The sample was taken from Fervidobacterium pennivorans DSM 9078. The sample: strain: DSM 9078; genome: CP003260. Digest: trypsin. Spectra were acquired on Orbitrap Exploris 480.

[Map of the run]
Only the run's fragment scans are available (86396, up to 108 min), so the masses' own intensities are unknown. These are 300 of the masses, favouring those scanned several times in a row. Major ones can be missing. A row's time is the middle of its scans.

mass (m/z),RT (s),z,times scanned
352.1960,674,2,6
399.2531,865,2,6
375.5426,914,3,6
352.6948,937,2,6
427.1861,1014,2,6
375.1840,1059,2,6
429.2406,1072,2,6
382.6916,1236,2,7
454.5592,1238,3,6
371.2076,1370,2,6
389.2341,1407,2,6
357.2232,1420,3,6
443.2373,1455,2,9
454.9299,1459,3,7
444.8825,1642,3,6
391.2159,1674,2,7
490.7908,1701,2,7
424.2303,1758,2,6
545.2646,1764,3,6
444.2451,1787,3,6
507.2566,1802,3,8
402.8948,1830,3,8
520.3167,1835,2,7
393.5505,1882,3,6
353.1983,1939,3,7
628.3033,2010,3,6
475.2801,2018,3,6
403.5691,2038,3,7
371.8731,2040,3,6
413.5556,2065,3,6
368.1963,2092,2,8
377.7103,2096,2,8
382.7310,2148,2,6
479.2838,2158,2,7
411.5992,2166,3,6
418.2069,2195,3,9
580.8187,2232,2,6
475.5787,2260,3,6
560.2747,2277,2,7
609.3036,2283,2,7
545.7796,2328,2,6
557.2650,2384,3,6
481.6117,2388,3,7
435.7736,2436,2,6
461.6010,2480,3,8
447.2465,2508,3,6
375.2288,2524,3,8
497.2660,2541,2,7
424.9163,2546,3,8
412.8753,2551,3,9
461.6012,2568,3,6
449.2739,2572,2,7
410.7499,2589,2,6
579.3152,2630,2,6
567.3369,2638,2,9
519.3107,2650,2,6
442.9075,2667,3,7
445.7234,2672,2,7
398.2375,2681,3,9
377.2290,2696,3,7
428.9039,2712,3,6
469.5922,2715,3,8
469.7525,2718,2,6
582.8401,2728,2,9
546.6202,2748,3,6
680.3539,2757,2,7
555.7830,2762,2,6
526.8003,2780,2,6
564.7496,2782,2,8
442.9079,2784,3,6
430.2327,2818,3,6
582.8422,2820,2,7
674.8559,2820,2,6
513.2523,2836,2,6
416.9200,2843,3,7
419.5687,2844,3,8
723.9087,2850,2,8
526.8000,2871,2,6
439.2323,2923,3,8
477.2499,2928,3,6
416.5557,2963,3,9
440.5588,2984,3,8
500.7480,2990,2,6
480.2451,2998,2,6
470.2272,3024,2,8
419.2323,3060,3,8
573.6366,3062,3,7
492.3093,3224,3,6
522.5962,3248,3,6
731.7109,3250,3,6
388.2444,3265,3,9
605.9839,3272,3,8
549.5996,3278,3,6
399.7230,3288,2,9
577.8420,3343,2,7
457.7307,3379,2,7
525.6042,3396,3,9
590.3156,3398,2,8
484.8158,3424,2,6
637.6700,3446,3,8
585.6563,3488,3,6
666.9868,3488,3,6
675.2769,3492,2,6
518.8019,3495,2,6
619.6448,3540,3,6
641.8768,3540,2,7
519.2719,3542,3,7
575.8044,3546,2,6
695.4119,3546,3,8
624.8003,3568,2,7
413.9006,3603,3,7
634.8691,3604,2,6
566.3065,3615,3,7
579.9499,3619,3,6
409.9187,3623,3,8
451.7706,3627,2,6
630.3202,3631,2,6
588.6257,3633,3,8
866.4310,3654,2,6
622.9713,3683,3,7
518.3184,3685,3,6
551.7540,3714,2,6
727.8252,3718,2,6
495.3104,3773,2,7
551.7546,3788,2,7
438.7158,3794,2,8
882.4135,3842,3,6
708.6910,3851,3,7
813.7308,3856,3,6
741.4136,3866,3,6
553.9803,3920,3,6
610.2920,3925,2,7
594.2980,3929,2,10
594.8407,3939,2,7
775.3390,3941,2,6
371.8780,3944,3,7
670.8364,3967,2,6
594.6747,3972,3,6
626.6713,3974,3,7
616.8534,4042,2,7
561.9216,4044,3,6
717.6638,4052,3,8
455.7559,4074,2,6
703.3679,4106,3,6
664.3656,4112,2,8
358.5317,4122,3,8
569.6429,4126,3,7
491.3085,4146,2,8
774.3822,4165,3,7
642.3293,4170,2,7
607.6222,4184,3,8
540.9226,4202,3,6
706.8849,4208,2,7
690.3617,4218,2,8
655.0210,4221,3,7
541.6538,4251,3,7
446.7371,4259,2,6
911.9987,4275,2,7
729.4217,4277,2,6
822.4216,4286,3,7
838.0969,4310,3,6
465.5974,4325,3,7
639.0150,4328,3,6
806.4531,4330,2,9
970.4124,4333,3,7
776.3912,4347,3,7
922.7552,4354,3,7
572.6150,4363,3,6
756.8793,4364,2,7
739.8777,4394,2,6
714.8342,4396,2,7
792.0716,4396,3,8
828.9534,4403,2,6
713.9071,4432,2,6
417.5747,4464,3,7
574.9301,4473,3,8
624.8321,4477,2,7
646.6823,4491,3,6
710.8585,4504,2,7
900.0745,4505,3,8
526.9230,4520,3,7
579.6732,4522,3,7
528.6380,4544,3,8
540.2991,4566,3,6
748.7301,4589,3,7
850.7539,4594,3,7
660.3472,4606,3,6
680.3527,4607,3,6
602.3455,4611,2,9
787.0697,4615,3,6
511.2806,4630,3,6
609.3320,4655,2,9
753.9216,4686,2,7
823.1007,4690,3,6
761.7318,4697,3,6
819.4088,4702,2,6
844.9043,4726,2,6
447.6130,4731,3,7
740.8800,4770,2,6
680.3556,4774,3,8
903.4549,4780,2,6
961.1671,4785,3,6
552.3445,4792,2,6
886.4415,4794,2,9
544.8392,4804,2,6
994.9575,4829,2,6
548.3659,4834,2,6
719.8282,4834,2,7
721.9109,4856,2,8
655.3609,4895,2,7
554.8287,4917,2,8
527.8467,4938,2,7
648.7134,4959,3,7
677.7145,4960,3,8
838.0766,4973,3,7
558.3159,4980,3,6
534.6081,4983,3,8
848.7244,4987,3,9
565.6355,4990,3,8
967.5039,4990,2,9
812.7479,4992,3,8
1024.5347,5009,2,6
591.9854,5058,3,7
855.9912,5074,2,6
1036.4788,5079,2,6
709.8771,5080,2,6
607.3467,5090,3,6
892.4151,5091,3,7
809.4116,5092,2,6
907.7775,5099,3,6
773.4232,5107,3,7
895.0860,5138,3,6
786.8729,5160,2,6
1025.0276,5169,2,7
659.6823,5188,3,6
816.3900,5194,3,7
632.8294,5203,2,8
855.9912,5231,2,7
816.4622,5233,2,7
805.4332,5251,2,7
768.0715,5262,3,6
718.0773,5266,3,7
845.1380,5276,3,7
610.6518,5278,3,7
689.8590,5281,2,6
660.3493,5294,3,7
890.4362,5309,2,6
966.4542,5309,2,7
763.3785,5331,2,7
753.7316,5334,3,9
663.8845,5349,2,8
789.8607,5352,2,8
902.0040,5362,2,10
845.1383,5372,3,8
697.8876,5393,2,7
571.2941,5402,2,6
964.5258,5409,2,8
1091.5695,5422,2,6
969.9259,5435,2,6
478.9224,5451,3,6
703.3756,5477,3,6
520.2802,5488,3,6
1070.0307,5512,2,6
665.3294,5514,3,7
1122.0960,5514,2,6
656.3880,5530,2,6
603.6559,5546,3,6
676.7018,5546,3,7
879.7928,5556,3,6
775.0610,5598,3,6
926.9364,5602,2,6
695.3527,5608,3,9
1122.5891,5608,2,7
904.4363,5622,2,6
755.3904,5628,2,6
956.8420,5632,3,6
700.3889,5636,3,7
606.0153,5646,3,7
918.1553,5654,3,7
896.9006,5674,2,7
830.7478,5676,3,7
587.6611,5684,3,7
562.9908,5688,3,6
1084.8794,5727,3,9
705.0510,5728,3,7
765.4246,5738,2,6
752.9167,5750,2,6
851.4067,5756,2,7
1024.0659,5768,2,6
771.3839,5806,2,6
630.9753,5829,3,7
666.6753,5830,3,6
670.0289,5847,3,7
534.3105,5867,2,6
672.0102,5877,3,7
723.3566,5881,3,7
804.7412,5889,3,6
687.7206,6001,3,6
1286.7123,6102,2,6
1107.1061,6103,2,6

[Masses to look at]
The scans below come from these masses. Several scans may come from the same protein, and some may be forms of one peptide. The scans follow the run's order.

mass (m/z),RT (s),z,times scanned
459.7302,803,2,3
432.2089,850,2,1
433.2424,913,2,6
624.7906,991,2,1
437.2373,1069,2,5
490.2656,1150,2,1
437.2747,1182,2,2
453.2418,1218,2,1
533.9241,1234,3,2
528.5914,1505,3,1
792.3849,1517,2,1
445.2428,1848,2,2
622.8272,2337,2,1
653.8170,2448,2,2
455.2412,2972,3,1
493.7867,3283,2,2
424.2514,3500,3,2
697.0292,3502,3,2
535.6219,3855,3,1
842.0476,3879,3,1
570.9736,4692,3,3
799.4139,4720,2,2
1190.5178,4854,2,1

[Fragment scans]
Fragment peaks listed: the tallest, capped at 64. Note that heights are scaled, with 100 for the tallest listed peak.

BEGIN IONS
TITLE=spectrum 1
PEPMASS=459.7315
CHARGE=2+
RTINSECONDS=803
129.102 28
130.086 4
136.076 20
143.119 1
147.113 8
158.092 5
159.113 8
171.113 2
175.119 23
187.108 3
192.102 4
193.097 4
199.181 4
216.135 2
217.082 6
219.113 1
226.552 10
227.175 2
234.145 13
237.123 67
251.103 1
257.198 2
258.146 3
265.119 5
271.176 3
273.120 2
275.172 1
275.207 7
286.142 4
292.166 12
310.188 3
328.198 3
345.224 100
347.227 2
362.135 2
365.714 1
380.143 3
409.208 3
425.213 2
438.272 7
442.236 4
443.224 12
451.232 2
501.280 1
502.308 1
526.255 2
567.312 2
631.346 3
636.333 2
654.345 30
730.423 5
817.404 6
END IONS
Sequences that fit:
1) TYSEYKK (99%)
What each peak is: 129.102 (y1-H2O); 130.086 (y1-NH3); 136.076 (imm(Y)); 147.113 (y1); 237.123 (a2); 257.198 (y2-H2O); 265.119 (b2); 275.207 (y2); 362.135 (internal YSE-H2O); 380.143 (internal YSE); 409.208 (y6^2); 438.272 (y3); 567.312 (y4); 636.333 (y5-H2O); 654.345 (y5); 817.404 (y6)

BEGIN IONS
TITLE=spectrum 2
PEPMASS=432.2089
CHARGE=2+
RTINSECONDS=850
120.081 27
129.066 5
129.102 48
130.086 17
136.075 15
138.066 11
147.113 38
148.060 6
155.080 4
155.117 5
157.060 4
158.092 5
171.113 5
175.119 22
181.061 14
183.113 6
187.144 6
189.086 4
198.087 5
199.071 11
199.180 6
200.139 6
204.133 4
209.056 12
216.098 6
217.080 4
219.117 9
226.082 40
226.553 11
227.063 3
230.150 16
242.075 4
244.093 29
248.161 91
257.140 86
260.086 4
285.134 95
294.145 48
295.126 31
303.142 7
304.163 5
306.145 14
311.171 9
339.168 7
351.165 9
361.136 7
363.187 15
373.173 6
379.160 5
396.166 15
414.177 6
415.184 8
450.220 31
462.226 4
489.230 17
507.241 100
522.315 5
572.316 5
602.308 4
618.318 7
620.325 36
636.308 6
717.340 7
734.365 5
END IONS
Sequences that fit:
1) ENLGSDTK (99%)
What each peak is: 129.102 (y1-H2O); 130.086 (y1-NH3); 147.113 (y1); 171.113 (internal LG); 189.086 (internal DT-CO); 199.071 (internal DT-H2O); 216.098 (a2); 217.080 (internal DT); 226.082 (b2-H2O); 227.063 (b2-NH3); 230.150 (y2-H2O); 242.075 (internal GSD-H2O); 244.093 (b2); 248.161 (y2); 260.086 (internal GSD); 339.168 (b3-H2O); 361.136 (internal GSDT); 363.187 (y3); 373.173 (internal LGSD); 450.220 (y4); 489.230 (y5-H2O); 507.241 (y5); 602.308 (y6-H2O); 620.325 (y6); 717.340 (y7-NH3); 734.365 (y7)

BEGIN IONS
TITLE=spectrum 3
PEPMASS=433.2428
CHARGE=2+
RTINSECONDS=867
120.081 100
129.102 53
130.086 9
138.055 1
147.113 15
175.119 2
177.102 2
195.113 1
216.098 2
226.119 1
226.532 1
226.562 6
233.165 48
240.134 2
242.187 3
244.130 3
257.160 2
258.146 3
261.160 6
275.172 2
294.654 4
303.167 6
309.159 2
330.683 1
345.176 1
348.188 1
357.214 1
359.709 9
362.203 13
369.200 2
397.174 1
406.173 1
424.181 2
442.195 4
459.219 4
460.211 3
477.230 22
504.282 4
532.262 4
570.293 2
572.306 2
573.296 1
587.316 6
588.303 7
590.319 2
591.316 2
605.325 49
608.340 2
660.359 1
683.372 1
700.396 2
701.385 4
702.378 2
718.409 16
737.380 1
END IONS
Sequences that fit:
1) FLKDSQK (99%)
What each peak is: 120.081 (imm(F)); 129.102 (y1-H2O); 130.086 (y1-NH3); 147.113 (y1); 216.098 (internal SQ); 233.165 (a2); 242.187 (internal LK); 244.130 (b4-NH3^2); 257.160 (y2-H2O); 258.146 (y2-NH3); 261.160 (b2); 275.172 (y2); 294.654 (y5-NH3^2); 303.167 (y5^2); 345.176 (y3-NH3); 357.214 (internal LKD); 359.709 (y6^2); 362.203 (y3); 459.219 (y4-H2O); 477.230 (y4); 504.282 (b4); 587.316 (y5-H2O); 588.303 (y5-NH3); 591.316 (b5); 605.325 (y5); 700.396 (y6-H2O); 701.385 (y6-NH3); 718.409 (y6)

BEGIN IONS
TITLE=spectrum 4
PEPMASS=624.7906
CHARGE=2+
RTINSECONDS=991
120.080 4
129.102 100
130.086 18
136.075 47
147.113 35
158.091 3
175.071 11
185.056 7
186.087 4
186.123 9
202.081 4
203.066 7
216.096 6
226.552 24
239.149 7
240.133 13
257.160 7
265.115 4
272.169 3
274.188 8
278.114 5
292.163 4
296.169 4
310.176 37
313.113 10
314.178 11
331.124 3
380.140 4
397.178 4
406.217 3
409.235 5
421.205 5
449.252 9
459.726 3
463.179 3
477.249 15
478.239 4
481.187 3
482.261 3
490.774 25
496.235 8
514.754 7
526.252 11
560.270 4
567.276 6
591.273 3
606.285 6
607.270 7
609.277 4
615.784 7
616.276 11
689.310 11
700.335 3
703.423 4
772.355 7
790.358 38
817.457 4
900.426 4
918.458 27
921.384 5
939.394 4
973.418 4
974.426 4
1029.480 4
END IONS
Sequences that fit:
1) DSQKTYSEYK (99%)
What each peak is: 129.102 (y1-H2O); 130.086 (y1-NH3); 136.075 (imm(Y)); 147.113 (y1); 175.071 (a2); 185.056 (b2-H2O); 203.066 (b2); 216.096 (internal SQ); 257.160 (internal QK); 265.115 (internal TY); 292.163 (y2-H2O); 310.176 (y2); 313.113 (b3-H2O); 331.124 (b3); 397.178 (b7-NH3^2); 421.205 (y3-H2O); 459.726 (y7^2); 514.754 (y8-H2O^2); 526.252 (y4); 560.270 (b5); 567.276 (y9^2); 615.784 (prec-H2O^2); 616.276 (prec-NH3^2); 689.310 (y5); 772.355 (y6-H2O); 790.358 (y6); 918.458 (y7); 921.384 (b8-H2O); 939.394 (b8); 1029.480 (y8-NH3)

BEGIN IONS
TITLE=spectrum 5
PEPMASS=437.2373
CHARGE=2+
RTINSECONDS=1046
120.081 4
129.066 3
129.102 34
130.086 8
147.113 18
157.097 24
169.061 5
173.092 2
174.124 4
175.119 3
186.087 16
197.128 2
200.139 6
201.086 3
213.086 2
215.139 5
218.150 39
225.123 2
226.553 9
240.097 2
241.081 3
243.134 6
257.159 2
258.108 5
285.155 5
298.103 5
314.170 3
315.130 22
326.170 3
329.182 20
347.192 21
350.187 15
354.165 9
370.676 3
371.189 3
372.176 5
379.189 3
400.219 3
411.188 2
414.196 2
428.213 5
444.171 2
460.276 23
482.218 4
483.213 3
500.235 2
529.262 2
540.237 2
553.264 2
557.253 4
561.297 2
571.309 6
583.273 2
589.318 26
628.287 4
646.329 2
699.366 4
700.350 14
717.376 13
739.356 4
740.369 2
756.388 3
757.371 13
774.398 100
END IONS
Sequences that fit:
1) VGQEIEAK (99%)
What each peak is: 129.102 (a2); 130.086 (y1-NH3); 147.113 (y1); 157.097 (b2); 173.092 (internal EA-CO); 186.087 (internal GQ); 200.139 (y2-H2O); 201.086 (internal EA); 215.139 (internal EI-CO); 218.150 (y2); 225.123 (internal EI-H2O); 240.097 (internal QE-H2O); 243.134 (internal EI); 257.159 (a3); 258.108 (internal QE); 285.155 (b3); 314.170 (internal IEA); 315.130 (internal GQE); 329.182 (y3-H2O); 347.192 (y3); 350.187 (y6-H2O^2); 354.165 (internal EIE-H2O); 371.189 (internal QEI); 372.176 (internal EIE); 379.189 (y7-NH3^2); 414.196 (b4); 428.213 (internal GQEI); 460.276 (y4); 500.235 (internal QEIE); 571.309 (y5-H2O); 589.318 (y5); 699.366 (y6-H2O); 700.350 (y6-NH3); 717.376 (y6); 756.388 (y7-H2O); 757.371 (y7-NH3); 774.398 (y7)

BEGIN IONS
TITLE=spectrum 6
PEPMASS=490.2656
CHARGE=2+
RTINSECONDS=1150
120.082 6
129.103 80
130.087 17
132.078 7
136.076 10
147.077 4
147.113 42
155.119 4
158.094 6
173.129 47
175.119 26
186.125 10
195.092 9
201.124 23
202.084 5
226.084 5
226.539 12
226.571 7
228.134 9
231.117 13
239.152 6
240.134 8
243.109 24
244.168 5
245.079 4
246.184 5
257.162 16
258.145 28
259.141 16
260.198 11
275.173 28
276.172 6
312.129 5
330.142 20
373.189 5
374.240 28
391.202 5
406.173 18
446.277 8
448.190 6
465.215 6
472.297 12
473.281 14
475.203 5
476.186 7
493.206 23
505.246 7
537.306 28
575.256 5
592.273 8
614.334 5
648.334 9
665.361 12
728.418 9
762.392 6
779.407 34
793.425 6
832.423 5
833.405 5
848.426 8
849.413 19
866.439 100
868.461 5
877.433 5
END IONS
Sequences that fit:
1) ISNQYVQK (99%)
What each peak is: 129.103 (y1-H2O); 130.087 (y1-NH3); 136.076 (imm(Y)); 147.113 (y1); 173.129 (a2); 201.124 (b2); 202.084 (internal SN); 228.134 (internal VQ); 243.109 (internal NQ); 257.162 (y2-H2O); 258.145 (y2-NH3); 275.173 (y2); 312.129 (internal SNQ-H2O); 330.142 (internal SNQ); 374.240 (y3); 391.202 (internal QYV); 406.173 (internal NQY); 493.206 (internal SNQY); 537.306 (y4); 648.334 (y5-NH3); 665.361 (y5); 779.407 (y6); 848.426 (y7-H2O); 849.413 (y7-NH3); 866.439 (y7)

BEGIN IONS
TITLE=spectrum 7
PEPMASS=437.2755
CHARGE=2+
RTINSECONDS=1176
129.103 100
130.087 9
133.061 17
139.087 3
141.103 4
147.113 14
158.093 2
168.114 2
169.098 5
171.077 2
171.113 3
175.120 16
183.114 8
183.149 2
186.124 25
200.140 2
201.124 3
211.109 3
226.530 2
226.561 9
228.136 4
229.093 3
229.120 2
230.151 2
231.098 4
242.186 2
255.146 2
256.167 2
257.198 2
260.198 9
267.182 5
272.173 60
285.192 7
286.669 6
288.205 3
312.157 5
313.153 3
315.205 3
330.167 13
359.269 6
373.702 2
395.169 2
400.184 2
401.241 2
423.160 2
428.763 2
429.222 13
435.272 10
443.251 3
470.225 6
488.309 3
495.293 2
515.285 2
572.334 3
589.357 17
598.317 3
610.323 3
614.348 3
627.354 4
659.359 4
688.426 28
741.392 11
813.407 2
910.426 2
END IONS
Sequences that fit:
1) GKVTEVLK (99%)
What each peak is: 129.103 (y1-H2O); 130.087 (y1-NH3); 147.113 (y1); 168.114 (b2-H2O); 169.098 (b2-NH3); 186.124 (b2); 242.186 (y2-H2O); 257.198 (a3); 260.198 (y2); 267.182 (b3-H2O); 285.192 (b3); 286.669 (y5-NH3^2); 312.157 (internal VTE-H2O); 330.167 (internal VTE); 359.269 (y3); 428.763 (prec-NH3^2); 443.251 (internal TEVL); 488.309 (y4); 515.285 (b5); 572.334 (y5-NH3); 589.357 (y5); 614.348 (b6); 688.426 (y6)

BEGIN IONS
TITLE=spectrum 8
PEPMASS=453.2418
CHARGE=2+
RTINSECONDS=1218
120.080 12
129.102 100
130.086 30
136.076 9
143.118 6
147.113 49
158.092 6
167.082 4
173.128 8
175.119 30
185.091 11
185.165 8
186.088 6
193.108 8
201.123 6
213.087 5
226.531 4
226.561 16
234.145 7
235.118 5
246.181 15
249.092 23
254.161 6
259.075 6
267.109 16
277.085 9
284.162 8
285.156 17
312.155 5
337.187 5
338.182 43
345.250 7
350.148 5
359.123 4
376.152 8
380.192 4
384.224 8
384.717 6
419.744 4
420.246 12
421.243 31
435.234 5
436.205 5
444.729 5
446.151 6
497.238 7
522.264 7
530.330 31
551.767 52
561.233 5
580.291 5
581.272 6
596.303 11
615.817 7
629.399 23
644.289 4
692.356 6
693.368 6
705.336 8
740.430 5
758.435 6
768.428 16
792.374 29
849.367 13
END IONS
Sequences that fit:
1) M[Oxidation]EVGQVVK (99%)
What each peak is: 129.102 (y1-H2O); 130.086 (y1-NH3); 147.113 (y1); 213.087 (b2-CH4SO); 246.181 (y2); 249.092 (a2); 259.075 (b2-H2O); 277.085 (b2); 285.156 (internal VGQ); 312.155 (b3-CH4SO); 345.250 (y3); 376.152 (b3); 384.224 (internal VGQV); 421.243 (prec-CH4SO^2); 444.729 (prec-NH3^2); 497.238 (b5-CH4SO); 530.330 (y5); 561.233 (b5); 596.303 (b6-CH4SO); 629.399 (y6); 740.430 (y7-H2O); 758.435 (y7)

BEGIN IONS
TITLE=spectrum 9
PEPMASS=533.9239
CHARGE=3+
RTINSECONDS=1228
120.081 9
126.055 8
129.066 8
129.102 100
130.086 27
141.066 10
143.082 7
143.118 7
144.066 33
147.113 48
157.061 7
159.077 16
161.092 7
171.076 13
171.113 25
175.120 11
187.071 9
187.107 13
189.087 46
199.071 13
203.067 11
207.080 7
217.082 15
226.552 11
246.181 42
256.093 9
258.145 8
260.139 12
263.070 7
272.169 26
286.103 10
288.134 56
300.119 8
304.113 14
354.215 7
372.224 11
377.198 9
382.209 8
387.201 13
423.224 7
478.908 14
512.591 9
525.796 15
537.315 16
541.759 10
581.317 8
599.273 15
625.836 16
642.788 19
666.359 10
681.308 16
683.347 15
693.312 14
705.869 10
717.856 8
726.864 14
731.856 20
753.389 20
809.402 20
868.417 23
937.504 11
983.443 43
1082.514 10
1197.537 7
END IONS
Sequences that fit:
1) M[Oxidation]SDAELKKEEFEK (99%)
What each peak is: 120.081 (imm(F)); 129.102 (y1-H2O); 130.086 (y1-NH3); 147.113 (y1); 171.076 (b2-CH4SO); 207.080 (a2); 258.145 (y2-H2O); 286.103 (b3-CH4SO); 423.224 (y3); 512.591 (prec-CH4SO^3); 525.796 (y8^2); 581.317 (y9-H2O^2); 625.836 (y10^2); 681.308 (y5); 683.347 (y11^2); 717.856 (y12-H2O^2); 726.864 (y12^2); 809.402 (y6); 937.504 (y7)

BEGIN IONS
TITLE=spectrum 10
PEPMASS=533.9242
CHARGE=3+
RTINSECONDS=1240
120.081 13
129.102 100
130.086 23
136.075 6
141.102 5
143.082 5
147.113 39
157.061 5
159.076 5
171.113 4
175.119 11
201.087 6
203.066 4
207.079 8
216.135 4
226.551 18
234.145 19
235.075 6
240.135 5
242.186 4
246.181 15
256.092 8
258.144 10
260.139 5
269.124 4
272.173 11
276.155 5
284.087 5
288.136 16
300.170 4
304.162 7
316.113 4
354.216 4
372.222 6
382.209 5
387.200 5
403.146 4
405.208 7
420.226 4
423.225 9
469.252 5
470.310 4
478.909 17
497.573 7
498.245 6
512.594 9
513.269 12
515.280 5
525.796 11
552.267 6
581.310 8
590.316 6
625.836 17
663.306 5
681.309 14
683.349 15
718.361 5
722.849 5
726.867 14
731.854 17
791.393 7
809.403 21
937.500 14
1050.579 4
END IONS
The same precursor as scan 9 and at about the same time. Shared peaks include scan 9's y3, y5, y6, y7, y8^2, y10^2, y11^2 and y12^2.
Sequences that fit:
1) M[Oxidation]SDAELKKEEFEK (99%)
What each peak is: 120.081 (imm(F)); 129.102 (y1-H2O); 130.086 (y1-NH3); 147.113 (y1); 201.087 (internal AE); 203.066 (internal SD); 207.079 (a2); 235.075 (b2); 242.186 (internal LK); 258.144 (y2-H2O); 276.155 (y2); 316.113 (internal DAE); 403.146 (internal SDAE); 405.208 (y6^2); 423.225 (y3); 469.252 (y7^2); 512.594 (prec-CH4SO^3); 515.280 (internal KKEE); 525.796 (y8^2); 552.267 (y4); 581.310 (y9-H2O^2); 590.316 (y9^2); 625.836 (y10^2); 681.309 (y5); 683.349 (y11^2); 726.867 (y12^2); 791.393 (y6-H2O); 809.403 (y6); 937.500 (y7); 1050.579 (y8)

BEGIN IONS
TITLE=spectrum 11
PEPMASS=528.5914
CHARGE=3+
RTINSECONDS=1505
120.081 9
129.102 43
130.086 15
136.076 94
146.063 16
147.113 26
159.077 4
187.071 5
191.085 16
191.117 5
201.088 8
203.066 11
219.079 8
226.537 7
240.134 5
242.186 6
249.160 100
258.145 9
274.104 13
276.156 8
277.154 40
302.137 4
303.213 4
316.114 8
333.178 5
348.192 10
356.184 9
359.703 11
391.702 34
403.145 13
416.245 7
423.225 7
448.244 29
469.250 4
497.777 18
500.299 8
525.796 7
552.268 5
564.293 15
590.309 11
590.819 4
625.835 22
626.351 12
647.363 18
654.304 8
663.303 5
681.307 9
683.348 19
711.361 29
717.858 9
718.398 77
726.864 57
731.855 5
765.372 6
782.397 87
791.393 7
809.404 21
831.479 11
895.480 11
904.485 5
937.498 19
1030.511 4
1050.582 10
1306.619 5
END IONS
Relative to scan 9, the neutral mass is about 16.00 Da lighter. Shared peaks include scan 9's y3, y5, y6, y7, y8^2, y10^2, y11^2 and y12^2.
Sequences that fit:
1) MSDAELKKEEFEK (99%)
What each peak is: 120.081 (imm(F)); 129.102 (y1-H2O); 130.086 (y1-NH3); 147.113 (y1); 191.085 (a2); 219.079 (b2); 258.145 (y2-H2O); 274.104 (internal SDA); 276.156 (y2); 316.114 (internal DAE); 403.145 (internal SDAE); 423.225 (y3); 469.250 (y7^2); 525.796 (y8^2); 552.268 (y4); 625.835 (y10^2); 663.303 (y5-H2O); 681.307 (y5); 683.348 (y11^2); 717.858 (y12-H2O^2); 726.864 (y12^2); 791.393 (y6-H2O); 809.404 (y6); 937.498 (y7); 1050.582 (y8)

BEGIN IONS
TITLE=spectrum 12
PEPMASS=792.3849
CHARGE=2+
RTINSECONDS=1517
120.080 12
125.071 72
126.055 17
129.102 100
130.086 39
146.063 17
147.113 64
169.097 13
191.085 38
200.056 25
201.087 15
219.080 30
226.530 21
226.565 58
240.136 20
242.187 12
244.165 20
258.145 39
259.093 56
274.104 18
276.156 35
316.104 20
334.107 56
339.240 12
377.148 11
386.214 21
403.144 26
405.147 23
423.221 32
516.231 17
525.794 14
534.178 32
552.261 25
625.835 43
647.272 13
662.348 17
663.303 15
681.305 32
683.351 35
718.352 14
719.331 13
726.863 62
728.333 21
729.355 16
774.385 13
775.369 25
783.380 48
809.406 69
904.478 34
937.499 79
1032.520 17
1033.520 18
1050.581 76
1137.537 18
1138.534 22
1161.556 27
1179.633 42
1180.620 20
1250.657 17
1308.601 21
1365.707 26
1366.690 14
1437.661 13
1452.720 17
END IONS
Same neutral mass as scan 11, in a different charge state and at about the same time. The peaks in common include scan 11's y5, y6, y7, y8, y8^2, y10^2, y11^2 and y12^2.
Sequences that fit:
1) MSDAELKKEEFEK (99%)
What each peak is: 120.080 (imm(F)); 129.102 (y1-H2O); 130.086 (y1-NH3); 147.113 (y1); 191.085 (a2); 201.087 (internal AE); 219.080 (b2); 242.187 (internal LK); 258.145 (y2-H2O); 259.093 (internal EE); 274.104 (internal SDA); 276.156 (y2); 334.107 (b3); 377.148 (a4); 403.144 (internal SDAE); 405.147 (b4); 423.221 (y3); 525.794 (y8^2); 534.178 (b5); 552.261 (y4); 625.835 (y10^2); 647.272 (b6); 663.303 (y5-H2O); 681.305 (y5); 683.351 (y11^2); 718.352 (y12-NH3^2); 719.331 (b12^2); 726.863 (y12^2); 775.369 (b7); 783.380 (prec-H2O^2); 809.406 (y6); 937.499 (y7); 1032.520 (b9); 1033.520 (b9 13C); 1050.581 (y8); 1161.556 (b10); 1179.633 (y9); 1250.657 (y10); 1308.601 (b11); 1365.707 (y11); 1437.661 (b12); 1452.720 (y12)

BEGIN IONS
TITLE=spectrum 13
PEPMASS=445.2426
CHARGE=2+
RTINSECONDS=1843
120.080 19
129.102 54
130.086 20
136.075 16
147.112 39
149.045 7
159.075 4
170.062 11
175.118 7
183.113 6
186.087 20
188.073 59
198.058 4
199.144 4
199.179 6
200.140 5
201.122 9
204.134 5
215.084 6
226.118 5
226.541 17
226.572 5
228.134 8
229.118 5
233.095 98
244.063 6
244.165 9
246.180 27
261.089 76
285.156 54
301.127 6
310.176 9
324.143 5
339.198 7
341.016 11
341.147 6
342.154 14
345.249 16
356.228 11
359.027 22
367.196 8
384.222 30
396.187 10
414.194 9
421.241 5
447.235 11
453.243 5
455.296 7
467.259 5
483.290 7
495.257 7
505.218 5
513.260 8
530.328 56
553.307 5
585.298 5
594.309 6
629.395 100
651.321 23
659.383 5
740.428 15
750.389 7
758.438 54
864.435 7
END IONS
Compared with scan 8, this peptide measures about 16.00 Da lighter. The peaks in common include that scan's y1, y2, y3, y5, y6 and y7. Shifted by that mass: that scan's b2 to 261.089.
Sequences that fit:
1) MEVGQVVK (99%)
What each peak is: 129.102 (y1-H2O); 130.086 (y1-NH3); 147.112 (y1); 186.087 (internal GQ); 199.144 (internal VV); 200.140 (internal QV-CO); 201.122 (internal EV-CO); 228.134 (internal QV); 229.118 (internal EV); 233.095 (a2); 246.180 (y2); 261.089 (b2); 285.156 (internal VGQ); 345.249 (y3); 384.222 (internal VGQV); 414.194 (internal EVGQ); 455.296 (y4-H2O); 530.328 (y5); 629.395 (y6); 740.428 (y7-H2O); 758.438 (y7)
Apparently also in the isolation window: NDKLNVGFHYK, charge 3, m/z 445.57; its peaks: 310.176 (y2); 447.235 (y3); 585.298 (b5); 651.321 (y5); 750.389 (y6); 864.435 (y7)

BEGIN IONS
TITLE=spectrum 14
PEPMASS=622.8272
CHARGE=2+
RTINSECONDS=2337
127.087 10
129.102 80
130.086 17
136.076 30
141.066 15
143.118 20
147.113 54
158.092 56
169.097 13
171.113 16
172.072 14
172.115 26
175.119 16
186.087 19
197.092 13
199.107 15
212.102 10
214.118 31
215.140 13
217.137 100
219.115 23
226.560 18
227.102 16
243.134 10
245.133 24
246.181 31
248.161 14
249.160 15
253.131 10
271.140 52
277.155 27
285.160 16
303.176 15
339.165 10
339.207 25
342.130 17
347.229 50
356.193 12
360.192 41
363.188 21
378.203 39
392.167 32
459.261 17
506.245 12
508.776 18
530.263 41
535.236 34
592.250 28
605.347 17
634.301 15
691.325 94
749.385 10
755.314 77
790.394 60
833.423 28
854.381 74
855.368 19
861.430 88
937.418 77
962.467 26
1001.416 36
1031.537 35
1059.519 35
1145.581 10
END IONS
Sequences that fit:
1) VNGLAVGVGDSEK (99%)
What each peak is: 129.102 (y1-H2O); 130.086 (y1-NH3); 147.113 (y1); 197.092 (b2-NH3); 214.118 (b2); 253.131 (b3-H2O); 271.140 (b3); 356.193 (internal NGLA); 363.188 (y3); 535.236 (y5); 634.301 (y6); 691.325 (y7); 790.394 (y8); 861.430 (y9); 1031.537 (y11); 1145.581 (y12)

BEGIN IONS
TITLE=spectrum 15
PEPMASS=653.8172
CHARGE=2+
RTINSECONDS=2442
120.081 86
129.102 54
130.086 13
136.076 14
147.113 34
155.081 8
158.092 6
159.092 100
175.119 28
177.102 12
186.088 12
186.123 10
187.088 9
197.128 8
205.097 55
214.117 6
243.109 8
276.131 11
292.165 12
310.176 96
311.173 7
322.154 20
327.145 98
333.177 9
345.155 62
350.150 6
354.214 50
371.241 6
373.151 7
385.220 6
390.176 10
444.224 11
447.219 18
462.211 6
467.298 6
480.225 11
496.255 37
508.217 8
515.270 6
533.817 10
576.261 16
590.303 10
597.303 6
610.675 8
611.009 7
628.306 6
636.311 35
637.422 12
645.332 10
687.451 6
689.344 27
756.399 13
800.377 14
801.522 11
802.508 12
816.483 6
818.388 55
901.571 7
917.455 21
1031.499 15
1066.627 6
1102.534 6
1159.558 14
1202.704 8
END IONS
Sequences that fit:
1) FGANVELENGEK (99%)
What each peak is: 120.081 (imm(F)); 129.102 (y1-H2O); 130.086 (y1-NH3); 147.113 (y1); 177.102 (a2); 187.088 (b2-H2O); 205.097 (b2); 243.109 (internal GAN); 276.131 (b3); 333.177 (y3); 373.151 (b4-NH3); 390.176 (b4); 447.219 (y4); 576.261 (y5); 689.344 (y6); 800.377 (y7-H2O); 818.388 (y7); 917.455 (y8); 1102.534 (y10); 1159.558 (y11)

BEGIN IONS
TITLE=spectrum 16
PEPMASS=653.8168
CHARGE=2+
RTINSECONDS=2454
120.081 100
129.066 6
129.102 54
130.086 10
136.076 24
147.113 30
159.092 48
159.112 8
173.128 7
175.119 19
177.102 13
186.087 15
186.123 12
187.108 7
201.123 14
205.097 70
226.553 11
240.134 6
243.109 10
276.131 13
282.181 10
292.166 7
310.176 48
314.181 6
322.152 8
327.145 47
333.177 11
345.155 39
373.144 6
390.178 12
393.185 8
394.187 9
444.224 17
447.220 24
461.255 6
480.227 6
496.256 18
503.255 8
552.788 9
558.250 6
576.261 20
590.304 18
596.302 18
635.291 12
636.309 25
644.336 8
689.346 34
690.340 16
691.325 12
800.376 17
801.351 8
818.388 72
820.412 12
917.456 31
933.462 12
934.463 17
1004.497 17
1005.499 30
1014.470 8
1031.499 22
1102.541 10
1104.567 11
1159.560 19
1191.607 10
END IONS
The same precursor as scan 15 and at about the same time. The peaks in common include that scan's y3, y4, y5, y6, y7, y8, y10 and y11.
Sequences that fit:
1) FGANVELENGEK (99%)
What each peak is: 120.081 (imm(F)); 129.066 (internal GA); 129.102 (y1-H2O); 130.086 (y1-NH3); 147.113 (y1); 177.102 (a2); 186.087 (internal AN); 205.097 (b2); 243.109 (internal GAN); 276.131 (b3); 333.177 (y3); 390.178 (b4); 447.220 (y4); 558.250 (y5-H2O); 576.261 (y5); 689.346 (y6); 800.376 (y7-H2O); 818.388 (y7); 917.456 (y8); 1102.541 (y10); 1159.560 (y11)

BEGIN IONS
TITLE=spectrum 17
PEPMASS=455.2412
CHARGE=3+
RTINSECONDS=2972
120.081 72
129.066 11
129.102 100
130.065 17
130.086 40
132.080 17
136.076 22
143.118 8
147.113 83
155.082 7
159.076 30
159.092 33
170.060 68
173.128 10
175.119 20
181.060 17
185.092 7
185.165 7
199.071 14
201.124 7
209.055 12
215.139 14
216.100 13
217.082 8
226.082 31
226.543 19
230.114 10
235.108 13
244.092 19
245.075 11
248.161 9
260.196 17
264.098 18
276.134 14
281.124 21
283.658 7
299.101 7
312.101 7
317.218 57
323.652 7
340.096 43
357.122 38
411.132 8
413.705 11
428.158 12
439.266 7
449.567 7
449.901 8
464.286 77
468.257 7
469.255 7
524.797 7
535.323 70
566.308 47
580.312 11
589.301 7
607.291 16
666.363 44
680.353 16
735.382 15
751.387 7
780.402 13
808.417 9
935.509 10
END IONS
Sequences that fit:
1) WELSLKEETTK (99%)
What each peak is: 129.102 (y1-H2O); 130.086 (y1-NH3); 147.113 (y1); 159.092 (imm(W)); 248.161 (y2); 449.567 (prec-NH3^3); 449.901 (prec-NH3^3 13C); 468.257 (y8^2); 524.797 (y9^2); 580.312 (y10-H2O^2); 607.291 (y5); 735.382 (y6); 935.509 (y8)

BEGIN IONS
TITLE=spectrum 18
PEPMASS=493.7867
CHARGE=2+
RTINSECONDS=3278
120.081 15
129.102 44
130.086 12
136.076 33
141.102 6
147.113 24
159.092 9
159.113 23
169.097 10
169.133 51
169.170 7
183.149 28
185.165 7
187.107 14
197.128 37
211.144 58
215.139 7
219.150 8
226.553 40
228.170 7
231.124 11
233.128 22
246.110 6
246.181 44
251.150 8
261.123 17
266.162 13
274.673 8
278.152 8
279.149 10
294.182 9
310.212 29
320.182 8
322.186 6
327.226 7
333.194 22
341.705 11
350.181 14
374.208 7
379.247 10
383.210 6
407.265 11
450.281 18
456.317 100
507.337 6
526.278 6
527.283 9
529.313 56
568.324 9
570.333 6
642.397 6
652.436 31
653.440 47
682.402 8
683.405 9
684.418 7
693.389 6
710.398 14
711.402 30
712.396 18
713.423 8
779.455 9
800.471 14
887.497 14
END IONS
Sequences that fit:
1) VSSAIPVWK (99%)
What each peak is: 129.102 (y1-H2O); 130.086 (y1-NH3); 147.113 (y1); 159.092 (imm(W)); 159.113 (a2); 169.097 (b2-H2O); 187.107 (b2); 333.194 (y2); 529.313 (y4); 642.397 (y5); 800.471 (y7); 887.497 (y8)
Apparently also in the isolation window: KHLAPYLPVPIVK, charge 3, m/z 492.31; its peaks: 246.181 (y2); 266.162 (b2); 379.247 (b3); 450.281 (b4); 456.317 (y4); 652.436 (y6); 710.398 (b6)

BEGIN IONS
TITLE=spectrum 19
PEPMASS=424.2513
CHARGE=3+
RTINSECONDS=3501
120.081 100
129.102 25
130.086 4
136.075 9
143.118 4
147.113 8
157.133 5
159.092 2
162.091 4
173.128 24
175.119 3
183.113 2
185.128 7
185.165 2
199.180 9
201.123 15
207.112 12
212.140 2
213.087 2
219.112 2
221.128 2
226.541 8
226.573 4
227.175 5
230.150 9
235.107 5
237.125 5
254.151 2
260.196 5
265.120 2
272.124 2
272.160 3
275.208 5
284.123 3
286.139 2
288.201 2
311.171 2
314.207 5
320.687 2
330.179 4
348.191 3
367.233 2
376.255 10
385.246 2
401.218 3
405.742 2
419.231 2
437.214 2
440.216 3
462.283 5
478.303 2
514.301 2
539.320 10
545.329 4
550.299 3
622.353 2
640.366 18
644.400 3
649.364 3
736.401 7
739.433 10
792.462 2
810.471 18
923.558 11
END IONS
Sequences that fit:
1) FSILAVTYTKK (99%)
What each peak is: 120.081 (imm(F)); 129.102 (y1-H2O); 130.086 (y1-NH3); 136.075 (imm(Y)); 147.113 (y1); 157.133 (internal LA-CO); 185.128 (internal LA); 199.180 (internal IL-CO); 207.112 (a2); 212.140 (internal TK-H2O); 227.175 (internal IL); 230.150 (internal TK); 235.107 (b2); 237.125 (internal TY-CO); 254.151 (internal AVT-H2O); 265.120 (internal TY); 272.160 (internal AVT); 275.208 (y2); 314.207 (internal SIL); 320.687 (y5^2); 330.179 (b3-H2O); 348.191 (b3); 376.255 (y3); 385.246 (internal SILA); 405.742 (y7^2); 462.283 (y8^2); 514.301 (b5-H2O); 539.320 (y4); 622.353 (y5-H2O); 640.366 (y5); 739.433 (y6); 792.462 (y7-H2O); 810.471 (y7); 923.558 (y8)
Apparently also in the isolation window: ISVLFDR, charge 2, m/z 425.24; its peaks: 175.119 (y1); 201.123 (b2); 437.214 (y3); 550.299 (y4); 649.364 (y5); 736.401 (y6)

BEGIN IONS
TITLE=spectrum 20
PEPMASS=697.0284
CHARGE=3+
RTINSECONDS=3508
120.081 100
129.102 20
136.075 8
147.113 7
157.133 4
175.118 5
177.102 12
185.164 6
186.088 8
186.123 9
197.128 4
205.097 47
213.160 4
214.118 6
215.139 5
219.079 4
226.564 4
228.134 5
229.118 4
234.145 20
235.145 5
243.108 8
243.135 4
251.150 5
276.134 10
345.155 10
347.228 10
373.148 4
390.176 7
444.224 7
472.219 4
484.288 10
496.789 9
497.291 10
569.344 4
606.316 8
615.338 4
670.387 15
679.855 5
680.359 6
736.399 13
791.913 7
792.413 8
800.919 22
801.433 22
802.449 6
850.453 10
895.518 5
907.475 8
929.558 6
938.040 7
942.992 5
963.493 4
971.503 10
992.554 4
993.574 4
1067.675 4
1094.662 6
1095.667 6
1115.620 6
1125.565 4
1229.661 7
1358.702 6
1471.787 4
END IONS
Relative to scan 15, this peptide measures about 782.44 Da heavier. Recurring here: that scan's b2, b3, b4 and y1. Shifted by that mass: that scan's y3 to 1115.620 (y10 here), y4 to 1229.661 (y11 here), y5 to 1358.702 (y12 here), y6 to 1471.787 (y13 here).
Sequences that fit:
1) FGANVELENGEKGFIHISK (99%)
What each peak is: 120.081 (imm(F)); 129.102 (y1-H2O); 147.113 (y1); 177.102 (a2); 186.088 (internal AN); 186.123 (internal KG); 205.097 (b2); 214.118 (internal NV); 215.139 (internal EL-CO); 229.118 (internal VE); 234.145 (y2); 243.108 (internal GAN); 243.135 (internal EL); 251.150 (internal IH); 276.134 (b3); 347.228 (y3); 373.148 (b4-NH3); 390.176 (b4); 472.219 (b5-NH3); 484.288 (y4); 615.338 (y11^2); 679.855 (y12^2); 680.359 (y12^2 13C); 736.399 (y13^2); 791.913 (y14-H2O^2); 792.413 (y14-NH3^2); 800.919 (y14^2); 850.453 (y15^2); 907.475 (y16^2); 929.558 (y8); 942.992 (y17^2); 971.503 (y18^2); 1115.620 (y10); 1229.661 (y11); 1358.702 (y12); 1471.787 (y13)

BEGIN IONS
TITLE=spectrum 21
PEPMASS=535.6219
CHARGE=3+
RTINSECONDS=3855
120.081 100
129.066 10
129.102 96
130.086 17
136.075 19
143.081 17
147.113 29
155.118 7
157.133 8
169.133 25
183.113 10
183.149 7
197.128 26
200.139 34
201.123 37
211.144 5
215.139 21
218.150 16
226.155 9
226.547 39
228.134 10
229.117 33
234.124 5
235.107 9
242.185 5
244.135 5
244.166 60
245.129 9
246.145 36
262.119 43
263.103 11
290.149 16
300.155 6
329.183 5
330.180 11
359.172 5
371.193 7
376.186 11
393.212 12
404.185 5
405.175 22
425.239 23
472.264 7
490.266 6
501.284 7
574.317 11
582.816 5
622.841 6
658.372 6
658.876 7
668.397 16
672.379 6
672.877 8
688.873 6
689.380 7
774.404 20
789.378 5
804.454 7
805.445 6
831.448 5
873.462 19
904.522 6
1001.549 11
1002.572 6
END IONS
Against scan 5, this peptide measures about 731.38 Da heavier. The peaks in common include that scan's y1, y2 and y7.
Sequences that fit:
1) VEDFLKVGQEIEAK (90%)
What each peak is: 120.081 (imm(F)); 129.102 (y1-H2O); 130.086 (y1-NH3); 147.113 (y1); 200.139 (y2-H2O); 201.123 (a2); 218.150 (y2); 229.117 (b2); 329.183 (y3-H2O); 371.193 (internal QEI); 376.186 (internal DFL); 501.284 (y9^2); 622.841 (y11-NH3^2); 688.873 (y12^2); 689.380 (y12^2 13C); 774.404 (y7); 873.462 (y8); 1001.549 (y9)

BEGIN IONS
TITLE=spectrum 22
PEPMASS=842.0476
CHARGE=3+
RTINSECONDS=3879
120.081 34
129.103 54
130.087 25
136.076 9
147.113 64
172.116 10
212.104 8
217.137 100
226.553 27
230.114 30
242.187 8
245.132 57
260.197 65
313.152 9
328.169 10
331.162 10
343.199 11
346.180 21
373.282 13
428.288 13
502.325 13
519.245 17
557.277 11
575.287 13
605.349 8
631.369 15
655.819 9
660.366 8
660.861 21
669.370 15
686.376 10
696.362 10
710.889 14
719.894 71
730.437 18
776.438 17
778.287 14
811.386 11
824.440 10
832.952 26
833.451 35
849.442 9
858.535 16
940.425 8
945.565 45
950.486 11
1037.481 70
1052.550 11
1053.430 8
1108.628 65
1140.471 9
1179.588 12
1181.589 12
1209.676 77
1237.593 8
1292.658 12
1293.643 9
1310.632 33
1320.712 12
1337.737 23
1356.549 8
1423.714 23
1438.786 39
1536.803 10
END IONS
Sequences that fit:
1) KYDAGM[Oxidation]GQDASFSLPEDGTYDLK (90%)
What each peak is: 120.081 (imm(F)); 129.103 (y1-H2O); 130.087 (y1-NH3); 136.076 (imm(Y)); 147.113 (y1); 242.187 (y2-H2O); 260.197 (y2); 519.245 (y9^2); 696.362 (y6); 811.386 (y7); 940.425 (y8); 1037.481 (y9); 1053.430 (b10); 1140.471 (b11); 1237.593 (y11); 1356.549 (b13-H2O)

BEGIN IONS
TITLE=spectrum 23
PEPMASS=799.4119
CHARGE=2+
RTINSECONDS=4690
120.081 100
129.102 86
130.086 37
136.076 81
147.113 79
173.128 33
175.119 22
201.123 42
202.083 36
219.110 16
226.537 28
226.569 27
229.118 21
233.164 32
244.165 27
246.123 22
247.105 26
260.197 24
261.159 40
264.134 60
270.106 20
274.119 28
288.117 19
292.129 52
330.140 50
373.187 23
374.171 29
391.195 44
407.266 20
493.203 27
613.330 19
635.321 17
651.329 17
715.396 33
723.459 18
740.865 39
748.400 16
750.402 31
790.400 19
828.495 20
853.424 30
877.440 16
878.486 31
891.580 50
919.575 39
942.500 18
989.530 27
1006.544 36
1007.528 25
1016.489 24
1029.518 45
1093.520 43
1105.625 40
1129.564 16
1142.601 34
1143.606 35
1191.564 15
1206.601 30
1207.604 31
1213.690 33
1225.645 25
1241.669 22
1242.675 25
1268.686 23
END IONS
Sequences that fit:
1) SNQYVQKVEDFLK (99%)
What each peak is: 120.081 (imm(F)); 129.102 (y1-H2O); 130.086 (y1-NH3); 136.076 (imm(Y)); 147.113 (y1); 202.083 (b2); 260.197 (y2); 330.140 (b3); 391.195 (internal QYV); 407.266 (y3); 493.203 (b4); 651.329 (y5); 750.402 (y6); 989.530 (y8-NH3); 1105.625 (y9); 1191.564 (b10); 1268.686 (y10)

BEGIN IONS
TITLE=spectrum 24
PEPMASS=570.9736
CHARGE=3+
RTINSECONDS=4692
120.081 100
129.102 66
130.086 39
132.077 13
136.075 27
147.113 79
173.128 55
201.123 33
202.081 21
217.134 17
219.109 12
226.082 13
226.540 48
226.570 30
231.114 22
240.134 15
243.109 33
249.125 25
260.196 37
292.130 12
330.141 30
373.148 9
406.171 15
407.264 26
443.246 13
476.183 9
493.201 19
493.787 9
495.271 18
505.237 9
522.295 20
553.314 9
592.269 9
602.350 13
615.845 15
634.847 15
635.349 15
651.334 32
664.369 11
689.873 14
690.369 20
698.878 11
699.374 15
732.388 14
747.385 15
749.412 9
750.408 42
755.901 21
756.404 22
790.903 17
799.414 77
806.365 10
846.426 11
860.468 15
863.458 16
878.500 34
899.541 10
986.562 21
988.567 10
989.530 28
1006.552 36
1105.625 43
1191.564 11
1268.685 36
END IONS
Against scan 23, this peptide measures about 113.09 Da heavier. The peaks in common include that scan's y1, y2, y3, y5, y6, y9 and y10.
Sequences that fit:
1) ISNQYVQKVEDFLK (99%)
What each peak is: 120.081 (imm(F)); 129.102 (y1-H2O); 130.086 (y1-NH3); 136.075 (imm(Y)); 147.113 (y1); 173.128 (a2); 201.123 (b2); 202.081 (internal SN); 243.109 (internal NQ); 260.196 (y2); 292.130 (internal QY); 330.141 (internal SNQ); 406.171 (internal NQY); 407.264 (y3); 493.201 (internal SNQY); 495.271 (y8-NH3^2); 505.237 (internal NQYV); 522.295 (y4); 553.314 (y9^2); 634.847 (y10^2); 635.349 (y10^2 13C); 651.334 (y5); 689.873 (y11-H2O^2); 690.369 (y11-NH3^2); 698.878 (y11^2); 699.374 (y11^2 13C); 732.388 (y6-H2O); 747.385 (y12-NH3^2); 750.408 (y6); 755.901 (y12^2); 756.404 (y12^2 13C); 790.903 (y13-NH3^2); 799.414 (y13^2); 878.500 (y7); 989.530 (y8-NH3); 1006.552 (y8); 1105.625 (y9); 1268.685 (y10)

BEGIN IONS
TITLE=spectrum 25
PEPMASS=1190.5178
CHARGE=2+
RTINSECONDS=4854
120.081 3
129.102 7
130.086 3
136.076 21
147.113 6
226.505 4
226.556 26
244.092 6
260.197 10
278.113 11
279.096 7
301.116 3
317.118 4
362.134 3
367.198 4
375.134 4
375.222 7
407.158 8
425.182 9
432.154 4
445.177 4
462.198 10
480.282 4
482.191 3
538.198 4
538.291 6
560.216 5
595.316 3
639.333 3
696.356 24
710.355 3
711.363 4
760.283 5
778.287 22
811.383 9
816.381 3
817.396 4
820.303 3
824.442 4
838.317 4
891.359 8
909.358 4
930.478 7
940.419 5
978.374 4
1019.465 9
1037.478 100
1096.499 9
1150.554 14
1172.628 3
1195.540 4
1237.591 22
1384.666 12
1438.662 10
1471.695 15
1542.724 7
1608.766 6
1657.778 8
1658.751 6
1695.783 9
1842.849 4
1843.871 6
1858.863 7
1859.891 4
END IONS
Against scan 22, this peptide measures about 144.10 Da lighter. The peaks in common include scan 22's y1, y2, y6, y7, y8, y9 and y11.
Sequences that fit:
1) YDAGMGQDASFSLPEDGTYDLK (99%)
What each peak is: 120.081 (imm(F)); 129.102 (y1-H2O); 130.086 (y1-NH3); 136.076 (imm(Y)); 147.113 (y1); 244.092 (internal QD); 260.197 (y2); 279.096 (b2); 301.116 (internal GQD); 375.134 (internal DAGM); 375.222 (y3); 407.158 (b4); 432.154 (internal MGQD); 538.198 (b5); 538.291 (y4); 639.333 (y5); 696.356 (y6); 811.383 (y7); 820.303 (b8-H2O); 838.317 (b8); 909.358 (b9); 940.419 (y8); 978.374 (b10-H2O); 1019.465 (y9-H2O); 1037.478 (y9); 1150.554 (y10); 1237.591 (y11); 1384.666 (y12); 1471.695 (y13); 1542.724 (y14); 1657.778 (y15); 1842.849 (y17)

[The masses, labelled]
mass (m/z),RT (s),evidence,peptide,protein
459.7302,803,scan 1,TYSEYKK,RNA-binding protein with ribosomal protein S1 domain (H9UAL4)
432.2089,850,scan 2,ENLGSDTK,Uncharacterized protein (H9UDD1)
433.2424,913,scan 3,FLKDSQK,RNA-binding protein with ribosomal protein S1 domain (H9UAL4)
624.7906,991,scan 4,DSQKTYSEYK,RNA-binding protein with ribosomal protein S1 domain (H9UAL4)
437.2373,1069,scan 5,VGQEIEAK,RNA-binding protein with ribosomal protein S1 domain (H9UAL4)
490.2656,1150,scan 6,ISNQYVQK,RNA-binding protein with ribosomal protein S1 domain (H9UAL4)
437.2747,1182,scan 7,GKVTEVLK,RNA-binding protein with ribosomal protein S1 domain (H9UAL4)
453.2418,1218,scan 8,M[Oxidation]EVGQVVK,RNA-binding protein with ribosomal protein S1 domain (H9UAL4)
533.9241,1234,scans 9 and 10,M[Oxidation]SDAELKKEEFEK,RNA-binding protein with ribosomal protein S1 domain (H9UAL4)
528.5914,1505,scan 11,MSDAELKKEEFEK,RNA-binding protein with ribosomal protein S1 domain (H9UAL4)
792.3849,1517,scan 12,MSDAELKKEEFEK,RNA-binding protein with ribosomal protein S1 domain (H9UAL4)
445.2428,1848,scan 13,MEVGQVVK,RNA-binding protein with ribosomal protein S1 domain (H9UAL4)
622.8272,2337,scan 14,VNGLAVGVGDSEK,Uncharacterized protein (H9UDD1)
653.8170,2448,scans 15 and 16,FGANVELENGEK,RNA-binding protein with ribosomal protein S1 domain (H9UAL4)
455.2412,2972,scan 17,WELSLKEETTK,RNA-binding protein with ribosomal protein S1 domain (H9UAL4)
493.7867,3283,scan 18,VSSAIPVWK,Uncharacterized protein (H9UDD1)
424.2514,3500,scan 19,FSILAVTYTKK,Uncharacterized protein (H9UDD1)
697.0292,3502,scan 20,FGANVELENGEKGFIHISK,RNA-binding protein with ribosomal protein S1 domain (H9UAL4)
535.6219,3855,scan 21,VEDFLKVGQEIEAK,RNA-binding protein with ribosomal protein S1 domain (H9UAL4)
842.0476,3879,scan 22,KYDAGM[Oxidation]GQDASFSLPEDGTYDLK,Uncharacterized protein (H9UDD1)
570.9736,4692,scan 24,ISNQYVQKVEDFLK,RNA-binding protein with ribosomal protein S1 domain (H9UAL4)
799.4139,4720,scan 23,SNQYVQKVEDFLK,RNA-binding protein with ribosomal protein S1 domain (H9UAL4)
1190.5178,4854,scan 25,YDAGMGQDASFSLPEDGTYDLK,Uncharacterized protein (H9UDD1)

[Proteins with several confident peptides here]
- Scans 1, 3, 4, 5, 6, 7, 8, 9, 10, 11, 12, 13, 15, 16, 17, 20, 21, 23 and 24: 14 peptides of RNA-binding protein with ribosomal protein S1 domain (Ferpe_0417, H9UAL4). These scans cover residues 1-57, 67-90 and 95-108 of its 120 residues.
- Scans 2, 14, 18, 19, 22 and 25: 6 peptides of Uncharacterized protein (Ferpe_1455, H9UDD1). These scans cover residues 104-120, 131-143, 212-234 and 241-251 of its 251 residues.